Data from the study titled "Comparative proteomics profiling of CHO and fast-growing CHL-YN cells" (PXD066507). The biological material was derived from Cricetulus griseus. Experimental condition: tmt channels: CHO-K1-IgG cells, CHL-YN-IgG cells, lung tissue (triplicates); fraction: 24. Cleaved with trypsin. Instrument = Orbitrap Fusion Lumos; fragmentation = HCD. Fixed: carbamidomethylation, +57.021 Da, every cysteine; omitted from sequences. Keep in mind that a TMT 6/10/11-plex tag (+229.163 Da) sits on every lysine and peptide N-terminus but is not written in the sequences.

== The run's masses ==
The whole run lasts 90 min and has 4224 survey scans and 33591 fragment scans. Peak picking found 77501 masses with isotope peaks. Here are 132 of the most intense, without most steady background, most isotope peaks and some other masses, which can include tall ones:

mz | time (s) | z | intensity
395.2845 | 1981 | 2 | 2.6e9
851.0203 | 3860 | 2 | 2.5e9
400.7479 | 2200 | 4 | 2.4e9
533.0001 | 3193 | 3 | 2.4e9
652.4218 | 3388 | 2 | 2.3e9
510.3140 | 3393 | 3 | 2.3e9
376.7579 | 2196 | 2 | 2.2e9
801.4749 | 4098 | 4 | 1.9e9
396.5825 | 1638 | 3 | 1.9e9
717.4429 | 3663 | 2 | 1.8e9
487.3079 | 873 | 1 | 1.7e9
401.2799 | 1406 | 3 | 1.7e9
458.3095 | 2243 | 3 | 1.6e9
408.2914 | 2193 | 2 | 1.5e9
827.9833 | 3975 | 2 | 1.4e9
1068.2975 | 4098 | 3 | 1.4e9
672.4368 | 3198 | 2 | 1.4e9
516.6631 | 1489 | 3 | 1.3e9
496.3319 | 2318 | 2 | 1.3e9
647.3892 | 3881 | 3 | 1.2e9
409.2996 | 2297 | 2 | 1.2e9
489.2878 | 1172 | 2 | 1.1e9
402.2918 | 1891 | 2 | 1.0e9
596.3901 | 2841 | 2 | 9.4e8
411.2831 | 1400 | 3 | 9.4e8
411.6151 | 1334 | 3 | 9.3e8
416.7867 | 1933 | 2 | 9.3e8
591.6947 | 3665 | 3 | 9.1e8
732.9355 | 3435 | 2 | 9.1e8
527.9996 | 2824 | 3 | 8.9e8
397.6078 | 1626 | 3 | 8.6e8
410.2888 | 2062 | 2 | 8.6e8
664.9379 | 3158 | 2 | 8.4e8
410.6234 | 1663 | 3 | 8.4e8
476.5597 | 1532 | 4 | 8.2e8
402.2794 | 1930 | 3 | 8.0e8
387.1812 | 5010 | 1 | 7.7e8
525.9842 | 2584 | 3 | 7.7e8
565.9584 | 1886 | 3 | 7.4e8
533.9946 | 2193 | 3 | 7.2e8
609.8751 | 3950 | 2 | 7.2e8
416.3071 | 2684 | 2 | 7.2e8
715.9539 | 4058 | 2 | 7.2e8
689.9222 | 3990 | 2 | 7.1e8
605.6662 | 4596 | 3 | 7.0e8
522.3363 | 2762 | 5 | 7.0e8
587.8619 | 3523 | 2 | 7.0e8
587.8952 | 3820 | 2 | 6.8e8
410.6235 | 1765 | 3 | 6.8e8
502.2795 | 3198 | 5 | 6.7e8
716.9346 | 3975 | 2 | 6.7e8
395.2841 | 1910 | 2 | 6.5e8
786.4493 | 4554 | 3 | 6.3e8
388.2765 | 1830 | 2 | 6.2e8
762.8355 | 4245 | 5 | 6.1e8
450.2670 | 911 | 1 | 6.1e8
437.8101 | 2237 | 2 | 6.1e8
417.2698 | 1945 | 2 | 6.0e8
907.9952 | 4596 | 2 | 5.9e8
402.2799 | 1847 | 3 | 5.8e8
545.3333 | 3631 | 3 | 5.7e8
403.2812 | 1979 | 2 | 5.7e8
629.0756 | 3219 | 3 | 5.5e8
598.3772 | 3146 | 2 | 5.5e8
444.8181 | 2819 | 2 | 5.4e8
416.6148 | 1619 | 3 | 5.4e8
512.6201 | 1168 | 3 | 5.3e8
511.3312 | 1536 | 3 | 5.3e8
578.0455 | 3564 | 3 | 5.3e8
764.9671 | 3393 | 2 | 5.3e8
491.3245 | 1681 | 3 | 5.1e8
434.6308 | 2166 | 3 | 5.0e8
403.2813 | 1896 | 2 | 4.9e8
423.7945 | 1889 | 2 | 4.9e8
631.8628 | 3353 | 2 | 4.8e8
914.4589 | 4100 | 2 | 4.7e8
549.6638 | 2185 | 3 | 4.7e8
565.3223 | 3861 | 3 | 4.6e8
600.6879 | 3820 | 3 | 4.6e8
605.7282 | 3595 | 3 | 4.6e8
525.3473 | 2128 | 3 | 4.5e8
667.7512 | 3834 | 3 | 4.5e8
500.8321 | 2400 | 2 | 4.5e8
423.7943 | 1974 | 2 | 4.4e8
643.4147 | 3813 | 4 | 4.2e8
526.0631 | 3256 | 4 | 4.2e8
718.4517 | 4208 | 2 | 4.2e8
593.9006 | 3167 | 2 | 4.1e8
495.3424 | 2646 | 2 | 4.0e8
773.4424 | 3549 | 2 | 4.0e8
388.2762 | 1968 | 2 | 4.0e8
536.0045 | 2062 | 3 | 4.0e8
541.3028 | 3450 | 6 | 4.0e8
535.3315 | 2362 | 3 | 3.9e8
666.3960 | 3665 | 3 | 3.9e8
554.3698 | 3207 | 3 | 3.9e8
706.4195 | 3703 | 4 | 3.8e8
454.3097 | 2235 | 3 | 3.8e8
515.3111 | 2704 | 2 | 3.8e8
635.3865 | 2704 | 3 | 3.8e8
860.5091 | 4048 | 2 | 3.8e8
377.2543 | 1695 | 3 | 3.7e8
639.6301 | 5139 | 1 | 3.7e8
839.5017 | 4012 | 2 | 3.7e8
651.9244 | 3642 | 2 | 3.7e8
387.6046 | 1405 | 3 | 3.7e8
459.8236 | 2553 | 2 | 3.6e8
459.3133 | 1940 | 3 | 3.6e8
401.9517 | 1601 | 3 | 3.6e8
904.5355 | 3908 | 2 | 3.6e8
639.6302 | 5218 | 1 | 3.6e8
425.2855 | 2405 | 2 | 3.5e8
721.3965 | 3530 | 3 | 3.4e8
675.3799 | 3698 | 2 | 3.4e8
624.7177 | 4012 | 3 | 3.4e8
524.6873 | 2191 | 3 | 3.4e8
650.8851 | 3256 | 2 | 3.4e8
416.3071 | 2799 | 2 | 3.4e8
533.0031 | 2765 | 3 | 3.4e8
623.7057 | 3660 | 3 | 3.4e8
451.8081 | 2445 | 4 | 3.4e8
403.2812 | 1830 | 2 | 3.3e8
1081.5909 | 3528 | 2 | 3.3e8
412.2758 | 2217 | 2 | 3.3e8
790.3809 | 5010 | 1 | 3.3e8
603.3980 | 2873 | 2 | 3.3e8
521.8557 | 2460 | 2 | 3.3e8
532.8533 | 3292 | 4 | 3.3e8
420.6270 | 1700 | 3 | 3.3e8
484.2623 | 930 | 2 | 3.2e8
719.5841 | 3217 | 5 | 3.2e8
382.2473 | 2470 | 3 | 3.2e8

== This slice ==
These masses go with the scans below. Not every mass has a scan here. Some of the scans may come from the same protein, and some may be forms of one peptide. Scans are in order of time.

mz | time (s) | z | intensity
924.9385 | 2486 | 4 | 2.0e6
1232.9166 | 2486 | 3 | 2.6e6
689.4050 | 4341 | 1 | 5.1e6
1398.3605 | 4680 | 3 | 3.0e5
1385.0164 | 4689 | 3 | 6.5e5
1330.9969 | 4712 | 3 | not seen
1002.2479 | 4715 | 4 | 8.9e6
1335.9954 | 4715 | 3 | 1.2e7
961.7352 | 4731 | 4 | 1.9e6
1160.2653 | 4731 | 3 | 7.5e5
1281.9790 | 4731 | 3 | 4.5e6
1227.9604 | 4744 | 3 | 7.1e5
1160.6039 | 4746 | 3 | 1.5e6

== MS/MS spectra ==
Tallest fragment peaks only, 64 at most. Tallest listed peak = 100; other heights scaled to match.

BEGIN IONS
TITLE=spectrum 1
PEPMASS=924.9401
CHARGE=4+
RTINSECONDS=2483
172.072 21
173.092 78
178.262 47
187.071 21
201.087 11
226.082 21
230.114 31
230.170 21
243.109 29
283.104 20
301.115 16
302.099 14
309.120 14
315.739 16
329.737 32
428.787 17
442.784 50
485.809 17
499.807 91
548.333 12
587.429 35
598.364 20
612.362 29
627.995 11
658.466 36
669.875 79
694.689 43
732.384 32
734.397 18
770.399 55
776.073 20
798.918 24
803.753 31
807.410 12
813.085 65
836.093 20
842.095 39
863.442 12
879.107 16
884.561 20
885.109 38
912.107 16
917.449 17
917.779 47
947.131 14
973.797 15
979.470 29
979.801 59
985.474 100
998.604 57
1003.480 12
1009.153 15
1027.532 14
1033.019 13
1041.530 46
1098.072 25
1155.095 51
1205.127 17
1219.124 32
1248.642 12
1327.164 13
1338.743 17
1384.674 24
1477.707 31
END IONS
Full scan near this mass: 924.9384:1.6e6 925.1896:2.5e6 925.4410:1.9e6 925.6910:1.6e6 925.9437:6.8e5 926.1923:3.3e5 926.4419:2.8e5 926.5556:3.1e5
Sequence: KAPENPQDEEERAELNQSEDADAAENGAGGP 99%
Ion assignments:
m/z 172.072: int. NG
m/z 173.092: y2
m/z 187.071: int. DA
m/z 201.087: int. AE
m/z 230.114: y3
m/z 230.170: whole tag
m/z 243.109: int. NQ
m/z 283.104: int. ENG-H2O
m/z 301.115: int. ENG
m/z 302.099: int. DAD
m/z 329.737: b2++
m/z 442.784: b4++
m/z 499.807: b5++
m/z 548.333: b6++
m/z 587.429: b1
m/z 612.362: b7++
m/z 627.995: b12+++
m/z 658.466: b2
m/z 669.875: b8++
m/z 694.689: b14+++
m/z 732.384: b15+++
m/z 734.397: b9++
m/z 770.399: b16+++
m/z 798.918: b10++
m/z 813.085: b17+++
m/z 842.095: b18+++
m/z 863.442: b11++
m/z 884.561: b4
m/z 885.109: b19+++
m/z 947.131: b21+++
m/z 985.474: b22+++
m/z 998.604: b5
m/z 1009.153: b23+++
m/z 1033.019: b14-NH3++
m/z 1041.530: b14++
m/z 1098.072: b15++
m/z 1155.095: b16++
m/z 1219.124: b17++
m/z 1327.164: b19++
m/z 1338.743: b8
m/z 1384.674: b20++
m/z 1477.707: b22++

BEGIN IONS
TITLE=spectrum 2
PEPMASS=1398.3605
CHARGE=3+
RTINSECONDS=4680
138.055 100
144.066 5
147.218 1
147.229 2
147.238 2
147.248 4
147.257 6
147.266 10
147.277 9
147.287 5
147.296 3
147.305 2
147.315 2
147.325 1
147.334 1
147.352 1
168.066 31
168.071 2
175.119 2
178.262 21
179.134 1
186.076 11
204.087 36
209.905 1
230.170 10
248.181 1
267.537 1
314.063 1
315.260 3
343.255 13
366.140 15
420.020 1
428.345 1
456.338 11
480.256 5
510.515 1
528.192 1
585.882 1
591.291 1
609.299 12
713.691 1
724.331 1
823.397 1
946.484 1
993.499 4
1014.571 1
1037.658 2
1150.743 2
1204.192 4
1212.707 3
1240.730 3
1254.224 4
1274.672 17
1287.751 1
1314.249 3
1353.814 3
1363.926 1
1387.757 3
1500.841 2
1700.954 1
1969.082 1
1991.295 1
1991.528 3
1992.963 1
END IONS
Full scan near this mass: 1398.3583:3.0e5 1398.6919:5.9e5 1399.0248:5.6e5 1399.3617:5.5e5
Sequence: ILPNGSLLLPAIGIVDEGTFR, glycosylated (about 1769 Da of glycan, composition uncertain) 90%
Ion assignments:
m/z 138.055: ox HexNAc fragment
m/z 144.066: ox HexNAc fragment
m/z 168.066: ox HexNAc-2H2O
m/z 175.119: y1
m/z 186.076: ox HexNAc-H2O
m/z 204.087: ox HexNAc
m/z 230.170: whole tag
m/z 315.260: a1
m/z 343.255: b1
m/z 366.140: ox HexHexNAc
m/z 428.345: a2
m/z 456.338: b2
m/z 480.256: y4
m/z 528.192: ox Hex2HexNAc
m/z 591.291: y5-H2O
m/z 609.299: y5
m/z 724.331: y6
m/z 823.397: y7
m/z 993.499: y9
m/z 1037.658: b8
m/z 1150.743: b9
m/z 1212.707: Y0++
m/z 1274.672: y12
m/z 1314.249: Y1++
m/z 1387.757: y13
m/z 1500.841: y14
m/z 1700.954: y16
m/z 1969.082: y19

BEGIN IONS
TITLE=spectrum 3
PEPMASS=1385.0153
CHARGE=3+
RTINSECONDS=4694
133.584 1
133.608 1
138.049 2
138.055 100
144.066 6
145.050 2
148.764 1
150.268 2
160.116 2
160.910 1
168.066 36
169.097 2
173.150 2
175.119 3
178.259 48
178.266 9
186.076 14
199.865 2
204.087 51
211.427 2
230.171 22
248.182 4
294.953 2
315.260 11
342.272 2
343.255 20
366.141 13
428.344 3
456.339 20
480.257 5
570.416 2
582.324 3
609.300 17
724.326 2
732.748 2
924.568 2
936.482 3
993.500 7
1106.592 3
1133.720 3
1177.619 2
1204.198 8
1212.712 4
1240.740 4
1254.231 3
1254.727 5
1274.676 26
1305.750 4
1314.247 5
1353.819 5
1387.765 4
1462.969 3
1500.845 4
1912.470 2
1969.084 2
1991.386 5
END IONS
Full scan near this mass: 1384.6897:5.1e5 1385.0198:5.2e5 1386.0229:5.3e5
Sequence: ILPNGSLLLPAIGIVDEGTFR, glycosylated (about 1728 Da of glycan, composition uncertain), taking the precursor as the M+1 isotope peak 90%
Ion assignments:
m/z 138.055: ox HexNAc fragment
m/z 144.066: ox HexNAc fragment
m/z 168.066: ox HexNAc-2H2O
m/z 169.097: int. PA
m/z 175.119: y1
m/z 186.076: ox HexNAc-H2O
m/z 204.087: ox HexNAc
m/z 230.171: whole tag
m/z 315.260: a1
m/z 343.255: b1
m/z 366.141: ox HexHexNAc
m/z 428.344: a2
m/z 456.339: b2
m/z 480.257: y4
m/z 582.324: int. PNGSLL
m/z 609.300: y5
m/z 724.326: y6
m/z 924.568: b7
m/z 936.482: y8
m/z 993.500: y9
m/z 1106.592: y10
m/z 1133.720: b9-NH3
m/z 1177.619: y11
m/z 1212.712: Y0++
m/z 1274.676: y12
m/z 1314.247: Y1++
m/z 1387.765: y13
m/z 1500.845: y14
m/z 1969.084: y19

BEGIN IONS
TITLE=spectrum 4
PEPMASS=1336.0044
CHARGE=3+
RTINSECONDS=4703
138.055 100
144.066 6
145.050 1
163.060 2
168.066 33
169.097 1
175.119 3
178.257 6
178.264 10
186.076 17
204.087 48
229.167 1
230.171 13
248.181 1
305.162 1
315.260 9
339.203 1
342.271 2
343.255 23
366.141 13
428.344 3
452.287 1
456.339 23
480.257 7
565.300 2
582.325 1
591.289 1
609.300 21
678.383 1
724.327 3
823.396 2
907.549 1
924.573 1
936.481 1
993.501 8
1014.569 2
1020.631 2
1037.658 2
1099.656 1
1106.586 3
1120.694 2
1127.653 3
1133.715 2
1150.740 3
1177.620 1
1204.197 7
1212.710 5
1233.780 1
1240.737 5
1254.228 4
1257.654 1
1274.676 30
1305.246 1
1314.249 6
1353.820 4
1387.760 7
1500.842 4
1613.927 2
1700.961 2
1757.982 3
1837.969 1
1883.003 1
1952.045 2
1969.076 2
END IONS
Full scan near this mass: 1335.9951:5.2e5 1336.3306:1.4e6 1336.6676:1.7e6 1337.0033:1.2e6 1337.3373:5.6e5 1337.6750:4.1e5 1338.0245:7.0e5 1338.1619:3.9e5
Sequence: ILPNGSLLLPAIGIVDEGTFR with an N-glycan of about 1582 Da, composition not settled 90%
Ion assignments:
m/z 138.055: ox HexNAc fragment
m/z 144.066: ox HexNAc fragment
m/z 168.066: ox HexNAc-2H2O
m/z 169.097: int. PA
m/z 175.119: y1
m/z 186.076: ox HexNAc-H2O
m/z 204.087: ox HexNAc
m/z 230.171: whole tag
m/z 305.162: y2-NH3
m/z 315.260: a1
m/z 339.203: int. PAIG
m/z 343.255: b1
m/z 366.141: ox HexHexNAc
m/z 428.344: a2
m/z 452.287: int. PAIGI
m/z 456.339: b2
m/z 480.257: y4
m/z 582.325: int. PNGSLL
m/z 591.289: y5-H2O
m/z 609.300: y5
m/z 724.327: y6
m/z 823.396: y7
m/z 907.549: b7-NH3
m/z 924.573: b7
m/z 936.481: y8
m/z 993.501: y9
m/z 1020.631: b8-NH3
m/z 1037.658: b8
m/z 1106.586: y10
m/z 1133.715: b9-NH3
m/z 1150.740: b9
m/z 1177.620: y11
m/z 1212.710: Y0++
m/z 1257.654: y12-NH3
m/z 1274.676: y12
m/z 1314.249: Y1++
m/z 1387.760: y13
m/z 1500.842: y14
m/z 1613.927: y15
m/z 1700.961: y16
m/z 1757.982: y17
m/z 1952.045: y19-NH3
m/z 1969.076: y19

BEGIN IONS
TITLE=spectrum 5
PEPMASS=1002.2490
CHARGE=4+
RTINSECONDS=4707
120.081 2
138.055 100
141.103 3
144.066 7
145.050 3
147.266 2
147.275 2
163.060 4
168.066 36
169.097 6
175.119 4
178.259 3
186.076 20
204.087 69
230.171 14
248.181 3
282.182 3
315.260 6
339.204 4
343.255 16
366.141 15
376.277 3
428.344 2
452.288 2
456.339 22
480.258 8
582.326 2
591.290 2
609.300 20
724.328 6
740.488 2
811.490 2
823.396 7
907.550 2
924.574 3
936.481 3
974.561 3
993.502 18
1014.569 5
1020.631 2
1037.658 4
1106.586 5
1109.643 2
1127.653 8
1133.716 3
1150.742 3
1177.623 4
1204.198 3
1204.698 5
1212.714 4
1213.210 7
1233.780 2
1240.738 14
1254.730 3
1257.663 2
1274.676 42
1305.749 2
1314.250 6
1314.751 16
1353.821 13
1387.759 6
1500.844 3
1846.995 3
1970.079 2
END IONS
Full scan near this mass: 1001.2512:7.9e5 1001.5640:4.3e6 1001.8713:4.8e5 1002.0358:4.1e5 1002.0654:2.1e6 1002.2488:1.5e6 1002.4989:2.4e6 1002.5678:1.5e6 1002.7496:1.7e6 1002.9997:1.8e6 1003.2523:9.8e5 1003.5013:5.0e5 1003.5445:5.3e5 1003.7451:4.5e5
Sequence: ILPN(HexNAc3Hex6)GSLLLPAIGIVDEGTFR 90%
Ion assignments:
m/z 120.081: imm(F)
m/z 138.055: ox HexNAc fragment
m/z 141.103: int. PA-CO
m/z 144.066: ox HexNAc fragment
m/z 168.066: ox HexNAc-2H2O
m/z 169.097: int. PA
m/z 175.119: y1
m/z 186.076: ox HexNAc-H2O
m/z 204.087: ox HexNAc
m/z 230.171: whole tag
m/z 282.182: int. LPA
m/z 315.260: a1
m/z 339.204: int. PAIG
m/z 343.255: b1
m/z 366.141: ox HexHexNAc
m/z 428.344: a2
m/z 452.288: int. PAIGI
m/z 456.339: b2
m/z 480.258: y4
m/z 582.326: int. PNGSLL
m/z 591.290: y5-H2O
m/z 609.300: y5
m/z 724.328: y6
m/z 811.490: b6
m/z 823.396: y7
m/z 907.550: b7-NH3
m/z 924.574: b7
m/z 936.481: y8
m/z 993.502: y9
m/z 1020.631: b8-NH3
m/z 1037.658: b8
m/z 1106.586: y10
m/z 1133.716: b9-NH3
m/z 1150.742: b9
m/z 1177.623: y11
m/z 1212.714: Y0++
m/z 1213.210: Y0++ iso1
m/z 1274.676: y12
m/z 1314.250: Y1++
m/z 1314.751: Y1++ iso1
m/z 1387.759: y13
m/z 1500.844: y14

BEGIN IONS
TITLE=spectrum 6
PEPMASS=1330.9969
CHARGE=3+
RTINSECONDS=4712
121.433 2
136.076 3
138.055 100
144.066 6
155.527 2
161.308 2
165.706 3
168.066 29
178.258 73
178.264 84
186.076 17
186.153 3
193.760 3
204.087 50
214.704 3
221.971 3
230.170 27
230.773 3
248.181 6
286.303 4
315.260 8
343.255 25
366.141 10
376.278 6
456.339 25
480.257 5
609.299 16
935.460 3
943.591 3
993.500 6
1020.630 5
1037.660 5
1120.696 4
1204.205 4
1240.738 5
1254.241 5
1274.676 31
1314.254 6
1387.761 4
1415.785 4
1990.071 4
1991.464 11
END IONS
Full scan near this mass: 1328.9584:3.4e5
Sequence: ILPNGSLLLPAIGIVDEGTFR carrying about 1566 Da of N-glycan of unsettled composition, taking the precursor as the M+1 isotope peak 90%
Ion assignments:
m/z 138.055: ox HexNAc fragment
m/z 144.066: ox HexNAc fragment
m/z 168.066: ox HexNAc-2H2O
m/z 186.076: ox HexNAc-H2O
m/z 204.087: ox HexNAc
m/z 230.170: whole tag
m/z 315.260: a1
m/z 343.255: b1
m/z 366.141: ox HexHexNAc
m/z 456.339: b2
m/z 480.257: y4
m/z 609.299: y5
m/z 993.500: y9
m/z 1020.630: b8-NH3
m/z 1037.660: b8
m/z 1274.676: y12
m/z 1314.254: Y1++
m/z 1387.761: y13
m/z 1415.785: Y2++

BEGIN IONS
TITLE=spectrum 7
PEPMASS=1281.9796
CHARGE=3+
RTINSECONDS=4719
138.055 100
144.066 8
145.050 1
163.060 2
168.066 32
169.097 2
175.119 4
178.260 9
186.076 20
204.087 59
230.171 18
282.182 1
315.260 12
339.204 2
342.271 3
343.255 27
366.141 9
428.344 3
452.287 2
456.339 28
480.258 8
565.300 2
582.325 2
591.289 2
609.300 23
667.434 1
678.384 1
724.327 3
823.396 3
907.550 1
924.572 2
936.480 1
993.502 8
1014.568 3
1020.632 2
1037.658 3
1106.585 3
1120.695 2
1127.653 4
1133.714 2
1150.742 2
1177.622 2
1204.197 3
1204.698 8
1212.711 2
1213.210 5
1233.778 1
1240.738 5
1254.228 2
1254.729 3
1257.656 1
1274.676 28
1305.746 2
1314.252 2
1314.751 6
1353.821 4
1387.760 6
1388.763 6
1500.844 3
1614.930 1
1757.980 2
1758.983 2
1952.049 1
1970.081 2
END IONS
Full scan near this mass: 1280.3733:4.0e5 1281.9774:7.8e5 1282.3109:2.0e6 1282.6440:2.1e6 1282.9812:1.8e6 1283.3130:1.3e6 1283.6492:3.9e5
Sequence: ILPN(HexNAc3Hex5)GSLLLPAIGIVDEGTFR 90%
Ion assignments:
m/z 138.055: ox HexNAc fragment
m/z 144.066: ox HexNAc fragment
m/z 168.066: ox HexNAc-2H2O
m/z 169.097: int. PA
m/z 175.119: y1
m/z 186.076: ox HexNAc-H2O
m/z 204.087: ox HexNAc
m/z 230.171: whole tag
m/z 282.182: int. LPA
m/z 315.260: a1
m/z 339.204: int. PAIG
m/z 343.255: b1
m/z 366.141: ox HexHexNAc
m/z 428.344: a2
m/z 452.287: int. PAIGI
m/z 456.339: b2
m/z 480.258: y4
m/z 582.325: int. PNGSLL
m/z 591.289: y5-H2O
m/z 609.300: y5
m/z 667.434: b4
m/z 724.327: y6
m/z 823.396: y7
m/z 907.550: b7-NH3
m/z 924.572: b7
m/z 936.480: y8
m/z 993.502: y9
m/z 1020.632: b8-NH3
m/z 1037.658: b8
m/z 1106.585: y10
m/z 1133.714: b9-NH3
m/z 1150.742: b9
m/z 1177.622: y11
m/z 1212.711: Y0++
m/z 1213.210: Y0++ iso1
m/z 1257.656: y12-NH3
m/z 1274.676: y12
m/z 1314.252: Y1++
m/z 1314.751: Y1++ iso1
m/z 1387.760: y13
m/z 1388.763: y13 iso1
m/z 1500.844: y14
m/z 1757.980: y17
m/z 1758.983: y17 iso1
m/z 1952.049: y19-NH3

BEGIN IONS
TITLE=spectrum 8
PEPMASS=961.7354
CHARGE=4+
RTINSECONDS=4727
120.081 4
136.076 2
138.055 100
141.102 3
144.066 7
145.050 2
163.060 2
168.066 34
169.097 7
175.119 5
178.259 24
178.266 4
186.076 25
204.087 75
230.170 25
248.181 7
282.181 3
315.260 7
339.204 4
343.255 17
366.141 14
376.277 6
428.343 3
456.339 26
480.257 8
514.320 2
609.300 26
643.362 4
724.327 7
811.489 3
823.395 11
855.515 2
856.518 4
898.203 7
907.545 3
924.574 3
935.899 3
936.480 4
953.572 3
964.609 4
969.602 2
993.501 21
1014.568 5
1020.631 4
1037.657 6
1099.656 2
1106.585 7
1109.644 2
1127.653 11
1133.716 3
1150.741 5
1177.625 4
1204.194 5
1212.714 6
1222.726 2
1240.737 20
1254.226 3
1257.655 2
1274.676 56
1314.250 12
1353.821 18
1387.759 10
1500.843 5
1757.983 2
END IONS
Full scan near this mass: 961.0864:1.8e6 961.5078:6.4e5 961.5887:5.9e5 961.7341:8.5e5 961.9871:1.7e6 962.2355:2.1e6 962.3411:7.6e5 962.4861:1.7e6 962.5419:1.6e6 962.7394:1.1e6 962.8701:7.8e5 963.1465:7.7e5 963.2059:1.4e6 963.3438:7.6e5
Sequence: ILPN(HexNAc3Hex5)GSLLLPAIGIVDEGTFR 90%
Ion assignments:
m/z 120.081: imm(F)
m/z 138.055: ox HexNAc fragment
m/z 141.102: int. PA-CO
m/z 144.066: ox HexNAc fragment
m/z 168.066: ox HexNAc-2H2O
m/z 169.097: int. PA
m/z 175.119: y1
m/z 186.076: ox HexNAc-H2O
m/z 204.087: ox HexNAc
m/z 230.170: whole tag
m/z 282.181: int. LPA
m/z 315.260: a1
m/z 339.204: int. PAIG
m/z 343.255: b1
m/z 366.141: ox HexHexNAc
m/z 428.343: a2
m/z 456.339: b2
m/z 480.257: y4
m/z 609.300: y5
m/z 724.327: y6
m/z 811.489: b6
m/z 823.395: y7
m/z 907.545: b7-NH3
m/z 924.574: b7
m/z 936.480: y8
m/z 993.501: y9
m/z 1020.631: b8-NH3
m/z 1037.657: b8
m/z 1106.585: y10
m/z 1133.716: b9-NH3
m/z 1150.741: b9
m/z 1177.625: y11
m/z 1212.714: Y0++
m/z 1257.655: y12-NH3
m/z 1274.676: y12
m/z 1314.250: Y1++
m/z 1387.759: y13
m/z 1500.843: y14
m/z 1757.983: y17

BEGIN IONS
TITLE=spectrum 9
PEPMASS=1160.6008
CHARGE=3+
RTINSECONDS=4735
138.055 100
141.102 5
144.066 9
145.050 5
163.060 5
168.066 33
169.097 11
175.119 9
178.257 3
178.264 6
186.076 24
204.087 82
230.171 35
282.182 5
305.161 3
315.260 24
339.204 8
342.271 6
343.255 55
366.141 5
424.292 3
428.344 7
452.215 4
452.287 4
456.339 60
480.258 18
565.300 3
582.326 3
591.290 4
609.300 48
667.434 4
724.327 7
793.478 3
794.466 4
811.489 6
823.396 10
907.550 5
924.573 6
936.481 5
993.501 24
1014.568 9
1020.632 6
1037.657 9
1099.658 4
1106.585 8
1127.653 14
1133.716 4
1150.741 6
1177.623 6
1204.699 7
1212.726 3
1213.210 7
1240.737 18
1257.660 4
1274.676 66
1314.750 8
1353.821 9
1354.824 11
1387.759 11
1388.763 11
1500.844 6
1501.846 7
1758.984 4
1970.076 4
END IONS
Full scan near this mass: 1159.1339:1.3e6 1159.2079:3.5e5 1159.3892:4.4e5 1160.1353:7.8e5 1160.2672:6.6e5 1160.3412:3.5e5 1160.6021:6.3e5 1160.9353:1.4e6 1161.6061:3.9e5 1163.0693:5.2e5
Sequence: no reliable match

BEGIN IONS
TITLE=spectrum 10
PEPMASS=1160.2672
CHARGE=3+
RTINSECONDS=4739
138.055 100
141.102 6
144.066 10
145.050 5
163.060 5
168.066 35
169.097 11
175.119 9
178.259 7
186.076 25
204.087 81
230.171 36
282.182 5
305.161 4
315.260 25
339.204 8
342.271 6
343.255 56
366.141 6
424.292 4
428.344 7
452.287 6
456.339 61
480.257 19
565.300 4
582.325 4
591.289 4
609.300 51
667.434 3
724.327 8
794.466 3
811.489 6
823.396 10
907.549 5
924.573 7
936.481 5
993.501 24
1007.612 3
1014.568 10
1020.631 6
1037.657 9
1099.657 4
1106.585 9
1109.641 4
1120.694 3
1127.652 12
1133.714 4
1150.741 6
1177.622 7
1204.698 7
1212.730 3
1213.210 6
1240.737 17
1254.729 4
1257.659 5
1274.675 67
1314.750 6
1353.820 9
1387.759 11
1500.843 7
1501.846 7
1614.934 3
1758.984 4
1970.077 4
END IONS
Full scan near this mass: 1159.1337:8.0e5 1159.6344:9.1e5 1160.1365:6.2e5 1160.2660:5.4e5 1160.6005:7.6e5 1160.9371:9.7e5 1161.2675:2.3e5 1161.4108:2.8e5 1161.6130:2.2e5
Sequence: not identified

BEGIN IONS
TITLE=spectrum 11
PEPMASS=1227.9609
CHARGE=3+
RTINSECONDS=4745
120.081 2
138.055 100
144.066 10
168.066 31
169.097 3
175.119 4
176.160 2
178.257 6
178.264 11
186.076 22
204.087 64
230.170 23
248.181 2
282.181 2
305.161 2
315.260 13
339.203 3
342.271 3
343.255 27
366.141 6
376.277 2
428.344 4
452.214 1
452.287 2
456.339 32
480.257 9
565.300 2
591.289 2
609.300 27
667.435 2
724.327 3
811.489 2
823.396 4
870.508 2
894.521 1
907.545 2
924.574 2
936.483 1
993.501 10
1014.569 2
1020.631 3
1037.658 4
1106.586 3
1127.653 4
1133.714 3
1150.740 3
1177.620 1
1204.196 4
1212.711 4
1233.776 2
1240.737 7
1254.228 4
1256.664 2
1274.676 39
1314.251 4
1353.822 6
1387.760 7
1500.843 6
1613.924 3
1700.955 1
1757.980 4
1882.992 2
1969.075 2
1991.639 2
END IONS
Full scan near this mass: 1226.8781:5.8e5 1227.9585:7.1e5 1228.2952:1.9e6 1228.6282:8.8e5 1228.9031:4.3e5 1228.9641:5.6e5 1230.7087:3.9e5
Sequence: ILPN(HexNAc3Hex4)GSLLLPAIGIVDEGTFR 90%
Ion assignments:
m/z 120.081: imm(F)
m/z 138.055: ox HexNAc fragment
m/z 144.066: ox HexNAc fragment
m/z 168.066: ox HexNAc-2H2O
m/z 169.097: int. PA
m/z 175.119: y1
m/z 186.076: ox HexNAc-H2O
m/z 204.087: ox HexNAc
m/z 230.170: whole tag
m/z 282.181: int. LPA
m/z 305.161: y2-NH3
m/z 315.260: a1
m/z 339.203: int. PAIG
m/z 343.255: b1
m/z 366.141: ox HexHexNAc
m/z 428.344: a2
m/z 452.287: int. PAIGI
m/z 456.339: b2
m/z 480.257: y4
m/z 591.289: y5-H2O
m/z 609.300: y5
m/z 667.435: b4
m/z 724.327: y6
m/z 811.489: b6
m/z 823.396: y7
m/z 907.545: b7-NH3
m/z 924.574: b7
m/z 936.483: y8
m/z 993.501: y9
m/z 1020.631: b8-NH3
m/z 1037.658: b8
m/z 1106.586: y10
m/z 1133.714: b9-NH3
m/z 1150.740: b9
m/z 1177.620: y11
m/z 1212.711: Y0++
m/z 1256.664: y12-H2O
m/z 1274.676: y12
m/z 1314.251: Y1++
m/z 1387.760: y13
m/z 1500.843: y14
m/z 1613.924: y15
m/z 1700.955: y16
m/z 1757.980: y17
m/z 1969.075: y19

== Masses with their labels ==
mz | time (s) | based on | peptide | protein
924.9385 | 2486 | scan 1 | KAPENPQDEEERAELNQSEDADAAENGAGGP | Ager
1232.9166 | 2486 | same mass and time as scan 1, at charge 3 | KAPENPQDEEERAELNQSEDADAAENGAGGP | Ager
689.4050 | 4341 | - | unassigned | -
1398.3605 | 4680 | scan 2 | ILPNGSLLLPAIGIVDEGTFR plus an N-glycan near 1769 Da; its composition is open | Ager
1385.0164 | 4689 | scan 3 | ILPNGSLLLPAIGIVDEGTFR with an N-glycan of about 1728 Da, composition not settled, taking the precursor as the M+1 isotope peak | Ager
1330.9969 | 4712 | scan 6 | ILPNGSLLLPAIGIVDEGTFR, glycosylated (about 1566 Da of glycan, composition uncertain), taking the precursor as the M+1 isotope peak | Ager
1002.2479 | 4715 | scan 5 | ILPN(HexNAc3Hex6)GSLLLPAIGIVDEGTFR | Ager
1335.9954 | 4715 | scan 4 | ILPNGSLLLPAIGIVDEGTFR plus an N-glycan near 1582 Da; its composition is open | Ager
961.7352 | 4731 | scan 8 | ILPN(HexNAc3Hex5)GSLLLPAIGIVDEGTFR | Ager
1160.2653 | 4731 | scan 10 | unassigned | -
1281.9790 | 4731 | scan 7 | ILPN(HexNAc3Hex5)GSLLLPAIGIVDEGTFR | Ager
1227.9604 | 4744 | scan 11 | ILPN(HexNAc3Hex4)GSLLLPAIGIVDEGTFR | Ager
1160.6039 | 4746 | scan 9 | unassigned | -

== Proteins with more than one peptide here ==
- Scans 1, 2, 3, 4, 5, 6, 7, 8 and 11: 2 peptides of Advanced glycosylation end product-specific receptor (Ager, A0A098KXA7). These scans cover residues 78-98 and 374-404 of its 404 residues.